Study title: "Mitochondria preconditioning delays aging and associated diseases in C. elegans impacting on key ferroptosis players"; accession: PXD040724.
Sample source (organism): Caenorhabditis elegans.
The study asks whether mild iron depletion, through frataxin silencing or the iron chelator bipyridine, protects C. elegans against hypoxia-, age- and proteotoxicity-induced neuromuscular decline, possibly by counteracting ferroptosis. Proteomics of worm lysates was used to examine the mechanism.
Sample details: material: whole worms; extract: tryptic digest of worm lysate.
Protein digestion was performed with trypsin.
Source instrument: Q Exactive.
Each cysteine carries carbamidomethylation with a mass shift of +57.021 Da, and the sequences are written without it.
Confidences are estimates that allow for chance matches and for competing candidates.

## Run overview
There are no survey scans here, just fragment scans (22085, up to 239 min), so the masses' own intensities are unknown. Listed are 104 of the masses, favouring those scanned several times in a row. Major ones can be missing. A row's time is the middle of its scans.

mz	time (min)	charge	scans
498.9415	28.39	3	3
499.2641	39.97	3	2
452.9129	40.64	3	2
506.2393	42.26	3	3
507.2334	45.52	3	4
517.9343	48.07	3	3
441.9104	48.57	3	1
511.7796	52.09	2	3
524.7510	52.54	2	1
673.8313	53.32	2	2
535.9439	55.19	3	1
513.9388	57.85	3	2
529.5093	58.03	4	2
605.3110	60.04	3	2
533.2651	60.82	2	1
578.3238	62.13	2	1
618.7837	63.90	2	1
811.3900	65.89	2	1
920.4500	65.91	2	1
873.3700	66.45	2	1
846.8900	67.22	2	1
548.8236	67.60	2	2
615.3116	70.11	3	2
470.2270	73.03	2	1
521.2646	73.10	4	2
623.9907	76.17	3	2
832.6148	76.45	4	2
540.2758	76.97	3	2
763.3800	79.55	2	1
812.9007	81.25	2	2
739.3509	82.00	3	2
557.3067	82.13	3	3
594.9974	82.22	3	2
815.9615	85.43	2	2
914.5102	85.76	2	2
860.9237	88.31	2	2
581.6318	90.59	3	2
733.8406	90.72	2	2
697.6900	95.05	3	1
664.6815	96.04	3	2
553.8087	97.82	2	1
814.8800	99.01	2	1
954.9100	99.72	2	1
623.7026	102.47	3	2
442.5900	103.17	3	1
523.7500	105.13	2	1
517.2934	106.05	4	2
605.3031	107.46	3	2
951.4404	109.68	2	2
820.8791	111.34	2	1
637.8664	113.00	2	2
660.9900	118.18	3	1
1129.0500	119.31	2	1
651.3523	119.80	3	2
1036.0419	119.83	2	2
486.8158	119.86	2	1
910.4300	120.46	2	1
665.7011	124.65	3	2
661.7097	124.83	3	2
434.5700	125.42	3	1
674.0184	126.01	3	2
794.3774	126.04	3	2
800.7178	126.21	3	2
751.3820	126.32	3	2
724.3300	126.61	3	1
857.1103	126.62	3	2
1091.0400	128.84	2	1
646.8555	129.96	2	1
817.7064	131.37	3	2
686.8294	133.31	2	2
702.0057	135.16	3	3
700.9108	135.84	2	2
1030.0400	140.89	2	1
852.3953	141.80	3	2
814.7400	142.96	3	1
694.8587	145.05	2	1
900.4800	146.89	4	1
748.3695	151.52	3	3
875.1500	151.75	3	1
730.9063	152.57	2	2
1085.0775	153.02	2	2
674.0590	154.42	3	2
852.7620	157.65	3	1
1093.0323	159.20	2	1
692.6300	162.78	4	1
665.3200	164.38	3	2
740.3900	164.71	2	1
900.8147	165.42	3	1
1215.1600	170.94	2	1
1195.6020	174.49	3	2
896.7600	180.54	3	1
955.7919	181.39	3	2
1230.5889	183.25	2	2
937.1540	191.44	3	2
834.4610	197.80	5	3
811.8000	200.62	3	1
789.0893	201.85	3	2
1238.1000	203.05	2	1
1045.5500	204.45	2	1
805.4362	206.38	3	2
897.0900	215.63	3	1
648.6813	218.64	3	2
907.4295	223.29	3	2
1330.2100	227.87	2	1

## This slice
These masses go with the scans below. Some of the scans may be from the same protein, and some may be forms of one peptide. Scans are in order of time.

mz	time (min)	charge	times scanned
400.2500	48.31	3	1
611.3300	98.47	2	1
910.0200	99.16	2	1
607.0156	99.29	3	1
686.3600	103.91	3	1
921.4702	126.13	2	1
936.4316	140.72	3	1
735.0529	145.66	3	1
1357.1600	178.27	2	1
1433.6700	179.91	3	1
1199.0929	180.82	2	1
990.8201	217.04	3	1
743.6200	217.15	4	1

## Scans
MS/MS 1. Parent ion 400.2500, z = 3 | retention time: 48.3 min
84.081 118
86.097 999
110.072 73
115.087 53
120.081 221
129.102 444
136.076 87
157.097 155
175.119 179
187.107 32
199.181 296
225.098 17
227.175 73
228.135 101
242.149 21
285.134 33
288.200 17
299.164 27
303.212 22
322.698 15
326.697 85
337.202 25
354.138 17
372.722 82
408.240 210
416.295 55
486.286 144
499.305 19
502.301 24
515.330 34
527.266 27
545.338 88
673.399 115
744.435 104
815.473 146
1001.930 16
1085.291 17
Interpretation: unassigned

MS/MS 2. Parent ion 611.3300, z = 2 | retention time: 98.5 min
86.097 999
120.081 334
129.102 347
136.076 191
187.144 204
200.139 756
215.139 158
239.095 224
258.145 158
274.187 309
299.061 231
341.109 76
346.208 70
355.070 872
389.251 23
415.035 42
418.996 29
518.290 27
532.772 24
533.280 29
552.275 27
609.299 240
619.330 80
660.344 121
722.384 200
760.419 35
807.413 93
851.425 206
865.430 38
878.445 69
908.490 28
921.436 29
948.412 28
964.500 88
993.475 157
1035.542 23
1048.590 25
Interpretation: GVTLEIGYDVR [high]
From: Hydroxyacid-oxoacid transhydrogenase, mitochondrial (hphd-1, Q9U2M4)
Annotated peaks: 274.187: y2, 552.275: y4, 609.299: y5, 722.384: y6, 851.425: y7, 964.500: y8, 533.280: y9(2+), 258.145: b3, 129.102: a2, 187.144: int(TL-CO), 215.139: int(TL), 86.097: immonium L/I, 136.076: immonium Y
Probably mixed in: NIDAFGAWAQK, charge 2, m/z 610.81; its peaks: 346.208: y3, 660.344: y6, 807.413: y7, 878.445: y8, 993.475: y9

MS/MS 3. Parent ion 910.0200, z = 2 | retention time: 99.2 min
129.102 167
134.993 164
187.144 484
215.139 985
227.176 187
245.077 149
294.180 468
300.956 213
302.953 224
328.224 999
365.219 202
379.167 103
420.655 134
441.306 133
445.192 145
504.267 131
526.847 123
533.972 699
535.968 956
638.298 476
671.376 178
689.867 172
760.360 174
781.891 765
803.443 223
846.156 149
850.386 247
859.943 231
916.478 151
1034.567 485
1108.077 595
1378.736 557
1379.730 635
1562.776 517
Interpretation: TLLITDKNVQNTIAFK [fairly high]
From: Hydroxyacid-oxoacid transhydrogenase, mitochondrial (hphd-1, Q9U2M4)
Annotated peaks: 294.180: y2, 365.219: y3, 1034.567: y9, 1378.736: y12, 689.867: y12(2+), 215.139: b2, 328.224: b3, 441.306: b4, 671.376: b12(2+), 129.102: y1-H2O, 803.443: y7-H2O, 187.144: a2, 1379.730: y12 isotope

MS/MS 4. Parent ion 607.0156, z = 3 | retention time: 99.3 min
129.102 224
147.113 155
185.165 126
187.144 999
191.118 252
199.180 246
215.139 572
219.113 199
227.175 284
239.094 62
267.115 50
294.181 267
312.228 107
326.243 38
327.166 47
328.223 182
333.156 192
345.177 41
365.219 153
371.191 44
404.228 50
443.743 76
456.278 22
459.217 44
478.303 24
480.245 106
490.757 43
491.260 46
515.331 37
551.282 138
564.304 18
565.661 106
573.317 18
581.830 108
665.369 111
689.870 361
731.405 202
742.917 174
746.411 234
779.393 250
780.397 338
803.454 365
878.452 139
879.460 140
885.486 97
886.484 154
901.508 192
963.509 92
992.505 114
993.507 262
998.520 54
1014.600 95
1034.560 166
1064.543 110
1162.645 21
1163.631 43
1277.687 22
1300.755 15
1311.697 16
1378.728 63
Same neutral mass as scan 3, at another charge and at about the same time. The peaks in common include scan 3's b2, b3, y2, y3, y9, y12 and y12(2+).
Interpretation: TLLITDKNVQNTIAFK [high]
From: Hydroxyacid-oxoacid transhydrogenase, mitochondrial (hphd-1, Q9U2M4)
Annotated peaks: 147.113: y1, 294.181: y2, 365.219: y3, 478.303: y4, 1034.560: y9, 581.830: y10(2+), 1277.687: y11, 1378.728: y12, 689.870: y12(2+), 746.411: y13(2+), 215.139: b2, 328.223: b3, 129.102: y1-H2O, 573.317: y10-NH3(2+), 187.144: a2, 199.180: int(LL-CO), 227.175: int(LL), 327.166: int(TDK-H2O), 345.177: int(TDK), 459.217: int(TDKN)
Probably mixed in: FANVDIAGEFK, charge 2, m/z 605.81; its peaks: 219.113: b2, 333.156: b3, 480.245: y4, 551.282: y5, 779.393: y7, 992.505: y9

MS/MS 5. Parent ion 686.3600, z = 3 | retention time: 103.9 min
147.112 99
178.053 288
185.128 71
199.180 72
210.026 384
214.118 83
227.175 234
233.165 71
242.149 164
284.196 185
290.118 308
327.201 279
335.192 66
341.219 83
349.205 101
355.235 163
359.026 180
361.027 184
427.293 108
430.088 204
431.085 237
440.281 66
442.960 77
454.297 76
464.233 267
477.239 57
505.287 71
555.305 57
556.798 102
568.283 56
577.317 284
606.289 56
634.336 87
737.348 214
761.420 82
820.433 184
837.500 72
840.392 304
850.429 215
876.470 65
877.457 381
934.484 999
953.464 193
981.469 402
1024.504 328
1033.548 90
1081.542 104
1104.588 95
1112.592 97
Interpretation: SKQFDSFIAVGGGSVIDTTK [high]
From: Hydroxyacid-oxoacid transhydrogenase, mitochondrial (hphd-1, Q9U2M4)
Annotated peaks: 147.112: y1, 349.205: y3, 464.233: y4, 577.317: y5, 820.433: y8, 877.457: y9, 934.484: y10, 1033.548: y11, 1104.588: y12, 606.289: b5, 840.392: b7, 953.464: b8, 477.239: b8(2+), 1024.504: b9, 214.118: int(VGG), 284.196: int(IAV), 341.219: int(IAVG)

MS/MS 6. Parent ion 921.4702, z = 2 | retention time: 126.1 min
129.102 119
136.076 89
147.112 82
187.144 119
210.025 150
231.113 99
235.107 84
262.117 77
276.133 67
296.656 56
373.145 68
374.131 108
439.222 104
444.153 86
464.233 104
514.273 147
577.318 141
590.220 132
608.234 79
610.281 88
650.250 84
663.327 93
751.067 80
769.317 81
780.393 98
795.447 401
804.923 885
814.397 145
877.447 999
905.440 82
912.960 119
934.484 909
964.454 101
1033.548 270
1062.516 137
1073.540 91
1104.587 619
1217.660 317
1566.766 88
Against scan 5, the neutral mass is about 215.13 Da lighter. The peaks in common include scan 5's y1, y4, y5, y10, y11 and y12.
Interpretation: QFDSFIAVGGGSVIDTTK [high]
From: Hydroxyacid-oxoacid transhydrogenase, mitochondrial (hphd-1, Q9U2M4)
Annotated peaks: 147.112: y1, 464.233: y4, 577.318: y5, 934.484: y10, 1033.548: y11, 1104.587: y12, 1217.660: y13, 276.133: b2, 129.102: y1-H2O, 373.145: b3-H2O, 374.131: b3-NH3, 608.234: b5-NH3, 912.960: precursor-NH3(2+), 235.107: int(SF)

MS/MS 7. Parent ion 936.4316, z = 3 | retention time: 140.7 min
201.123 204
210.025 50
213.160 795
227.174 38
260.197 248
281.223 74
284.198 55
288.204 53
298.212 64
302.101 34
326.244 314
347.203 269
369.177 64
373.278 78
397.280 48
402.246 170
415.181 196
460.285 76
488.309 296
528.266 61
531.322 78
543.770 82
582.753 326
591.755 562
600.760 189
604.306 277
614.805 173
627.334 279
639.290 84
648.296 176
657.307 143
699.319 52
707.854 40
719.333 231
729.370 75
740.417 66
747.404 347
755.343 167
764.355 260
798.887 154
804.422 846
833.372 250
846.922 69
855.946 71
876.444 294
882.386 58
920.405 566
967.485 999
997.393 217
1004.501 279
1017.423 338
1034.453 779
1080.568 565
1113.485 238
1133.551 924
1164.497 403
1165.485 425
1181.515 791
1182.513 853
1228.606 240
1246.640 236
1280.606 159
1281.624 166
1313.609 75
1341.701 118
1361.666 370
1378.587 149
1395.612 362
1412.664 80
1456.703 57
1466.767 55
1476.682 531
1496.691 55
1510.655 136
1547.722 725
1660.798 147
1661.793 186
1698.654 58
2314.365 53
Interpretation: QLEEHFDDVSIVDVFNSNDSDNLR [high]
From: Glycogenin-1 (gyg-1, H2KYQ5)
Annotated peaks: 288.204: y2, 402.246: y3, 604.306: y5, 719.333: y6, 833.372: y7, 920.405: y8, 1034.453: y9, 1181.515: y10, 1280.606: y11, 1395.612: y12, 1113.485: b9, 600.760: b10(2+), 1313.609: b11, 657.307: b11(2+), 1412.664: b12, 764.355: b13(2+), 1017.423: y9-NH3, 1164.497: y10-NH3, 582.753: y10-NH3(2+), 1378.587: y12-NH3, 1476.682: y13-H2O, 997.393: b8-NH3, 1182.513: b10-H2O, 591.755: b10-H2O(2+), 648.296: b11-H2O(2+), 1510.655: b13-NH3, 755.343: b13-H2O(2+), 201.123: int(SI), 213.160: int(IV)

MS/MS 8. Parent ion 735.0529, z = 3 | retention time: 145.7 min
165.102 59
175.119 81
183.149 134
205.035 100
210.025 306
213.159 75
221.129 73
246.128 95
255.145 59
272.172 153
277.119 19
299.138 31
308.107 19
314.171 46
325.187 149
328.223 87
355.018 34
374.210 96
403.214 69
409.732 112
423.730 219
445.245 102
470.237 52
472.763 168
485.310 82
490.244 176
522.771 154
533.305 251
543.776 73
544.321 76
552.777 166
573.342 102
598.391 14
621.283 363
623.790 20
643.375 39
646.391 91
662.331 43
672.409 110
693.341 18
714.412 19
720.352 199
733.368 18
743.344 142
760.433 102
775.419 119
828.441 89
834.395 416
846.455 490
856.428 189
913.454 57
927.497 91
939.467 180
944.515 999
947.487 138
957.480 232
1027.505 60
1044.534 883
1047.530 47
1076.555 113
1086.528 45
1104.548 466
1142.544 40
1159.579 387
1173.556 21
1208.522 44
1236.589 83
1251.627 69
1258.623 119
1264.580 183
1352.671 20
Interpretation: CIKPYLAVVDPLNVMSMPR [high]
From: Hydroxyacid-oxoacid transhydrogenase, mitochondrial (hphd-1, Q9U2M4)
Annotated peaks: 175.119: y1, 272.172: y2, 403.214: y3, 490.244: y4, 621.283: y5, 720.352: y6, 834.395: y7, 947.487: y8, 1044.534: y9, 522.771: y9(2+), 1258.623: y11, 662.331: b5, 775.419: b6, 846.455: b7, 423.730: b7(2+), 255.145: y2-NH3, 1027.505: y9-NH3, 1142.544: y10-NH3, 828.441: b7-H2O, 957.480: b17-H2O(2+), 246.128: a2, 314.171: int(VVD), 325.187: int(PLN), 374.210: int(PYL), 445.245: int(PYLA)

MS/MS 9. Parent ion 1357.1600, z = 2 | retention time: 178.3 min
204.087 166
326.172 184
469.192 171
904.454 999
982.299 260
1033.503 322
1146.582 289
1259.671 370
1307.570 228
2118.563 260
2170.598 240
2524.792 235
Interpretation: MVNIEYEVFDDVLIEPTVNSMQK [low]
From: Hydroxyacid-oxoacid transhydrogenase, mitochondrial (hphd-1, Q9U2M4), if the peptide is right
Annotated peaks: 904.454: y8, 1033.503: y9, 1146.582: y10, 1259.671: y11

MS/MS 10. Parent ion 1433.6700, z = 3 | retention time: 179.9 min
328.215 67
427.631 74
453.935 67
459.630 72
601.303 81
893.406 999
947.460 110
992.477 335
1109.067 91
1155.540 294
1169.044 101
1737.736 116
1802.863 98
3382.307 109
Interpretation: NADELFTRPDFSAASDIGWPDSFNSGVFVYVPNNETYR via the M+1 peak [low]; NADELFTRPDFSAASDIGWPDSFN[Deamidated]SGVFVYVPNNETYR [very low]
From: Glycogenin-1 (gyg-1, H2KYQ5), if the peptide is right
Annotated peaks for the leading candidate: 893.406: y7, 992.477: y8, 1155.540: y9, 947.460: b8

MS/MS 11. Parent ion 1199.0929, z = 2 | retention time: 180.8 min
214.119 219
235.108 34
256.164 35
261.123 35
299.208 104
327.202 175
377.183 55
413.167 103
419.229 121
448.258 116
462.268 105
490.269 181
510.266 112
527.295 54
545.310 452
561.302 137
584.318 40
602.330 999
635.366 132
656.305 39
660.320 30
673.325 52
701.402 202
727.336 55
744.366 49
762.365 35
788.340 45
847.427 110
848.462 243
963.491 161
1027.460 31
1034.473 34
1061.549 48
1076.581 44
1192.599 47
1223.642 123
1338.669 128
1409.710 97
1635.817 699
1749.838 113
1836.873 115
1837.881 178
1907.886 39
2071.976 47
Interpretation: AAALYASNPEADFLDFVGPPFGK [high]
From: Hydroxyacid-oxoacid transhydrogenase, mitochondrial (hphd-1, Q9U2M4)
Annotated peaks: 448.258: y4, 545.310: y5, 602.330: y6, 701.402: y7, 848.462: y8, 963.491: y9, 1076.581: y10, 1223.642: y11, 1338.669: y12, 1409.710: y13, 1635.817: y15, 1749.838: y16, 1836.873: y17, 1907.886: y18, 214.119: b3, 327.202: b4, 490.269: b5, 561.302: b6, 762.365: b8, 744.366: b8-H2O, 299.208: a4, 462.268: a5, 235.108: int(YA), 256.164: int(AAL), 413.167: int(PEAD), 419.229: int(AALY), 1837.881: y17 isotope

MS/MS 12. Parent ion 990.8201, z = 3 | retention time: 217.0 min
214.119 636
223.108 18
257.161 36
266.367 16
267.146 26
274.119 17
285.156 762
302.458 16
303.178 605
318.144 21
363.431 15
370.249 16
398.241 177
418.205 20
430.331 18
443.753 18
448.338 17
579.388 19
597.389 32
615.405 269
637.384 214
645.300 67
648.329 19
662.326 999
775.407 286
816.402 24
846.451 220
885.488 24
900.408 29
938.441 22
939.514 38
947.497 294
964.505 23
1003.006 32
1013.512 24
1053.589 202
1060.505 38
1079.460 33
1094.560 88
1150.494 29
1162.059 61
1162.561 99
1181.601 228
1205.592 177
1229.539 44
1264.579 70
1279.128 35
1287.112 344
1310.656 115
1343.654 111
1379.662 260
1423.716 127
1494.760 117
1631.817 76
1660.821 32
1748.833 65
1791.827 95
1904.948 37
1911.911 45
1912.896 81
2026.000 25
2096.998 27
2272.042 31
Interpretation: NVAIYSGFDVLCHALESFTALPFDQR [high]
From: Hydroxyacid-oxoacid transhydrogenase, mitochondrial (hphd-1, Q9U2M4)
Annotated peaks: 303.178: y2, 418.205: y3, 662.326: y5, 775.407: y6, 846.451: y7, 947.497: y8, 1094.560: y9, 1181.601: y10, 1310.656: y11, 1423.716: y12, 1494.760: y13, 1631.817: y14, 816.402: y14(2+), 1791.827: y15, 1904.948: y16, 1162.059: y20(2+), 1205.592: y21(2+), 1287.112: y22(2+), 1343.654: y23(2+), 214.119: b2, 285.156: b3, 398.241: b4, 648.329: b6, 1660.821: b15, 645.300: y5-NH3, 267.146: b3-H2O, 1162.561: b11-NH3, 257.161: a3

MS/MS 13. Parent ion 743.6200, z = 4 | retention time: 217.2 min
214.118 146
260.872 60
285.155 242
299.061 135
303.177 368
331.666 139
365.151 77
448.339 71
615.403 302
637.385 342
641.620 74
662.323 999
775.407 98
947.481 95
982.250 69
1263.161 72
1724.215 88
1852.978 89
Interpretation: NVAIYSGFDVLCHALESFTALPFDQR via the M+1 peak [low]
From: Hydroxyacid-oxoacid transhydrogenase, mitochondrial (hphd-1, Q9U2M4), if the peptide is right
Annotated peaks: 303.177: y2, 662.323: y5, 331.666: y5(2+), 775.407: y6, 214.118: b2, 285.155: b3

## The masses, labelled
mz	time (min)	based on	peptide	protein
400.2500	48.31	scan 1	unknown	-
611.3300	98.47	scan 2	GVTLEIGYDVR	hphd-1
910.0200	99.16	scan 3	TLLITDKNVQNTIAFK	hphd-1
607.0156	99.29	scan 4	TLLITDKNVQNTIAFK	hphd-1
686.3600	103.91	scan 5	SKQFDSFIAVGGGSVIDTTK	hphd-1
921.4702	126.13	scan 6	QFDSFIAVGGGSVIDTTK	hphd-1
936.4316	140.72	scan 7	QLEEHFDDVSIVDVFNSNDSDNLR	gyg-1
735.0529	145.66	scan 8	CIKPYLAVVDPLNVMSMPR	hphd-1
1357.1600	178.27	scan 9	MVNIEYEVFDDVLIEPTVNSMQK (uncertain)	hphd-1, if the peptide is right
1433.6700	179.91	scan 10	NADELFTRPDFSAASDIGWPDSFNSGVFVYVPNNETYR via the M+1 peak (uncertain)	gyg-1, if the peptide is right
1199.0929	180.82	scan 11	AAALYASNPEADFLDFVGPPFGK	hphd-1
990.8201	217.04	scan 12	NVAIYSGFDVLCHALESFTALPFDQR	hphd-1
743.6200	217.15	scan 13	NVAIYSGFDVLCHALESFTALPFDQR via the M+1 peak (uncertain)	hphd-1, if the peptide is right

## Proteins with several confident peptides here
- Scans 2, 3, 4, 5, 6, 8, 11 and 12: 7 peptides of Hydroxyacid-oxoacid transhydrogenase, mitochondrial (hphd-1, Q9U2M4). These scans cover residues 56-66, 73-88, 125-167 and 212-256 of its 465 residues. Scans 9 and 13 may belong here too.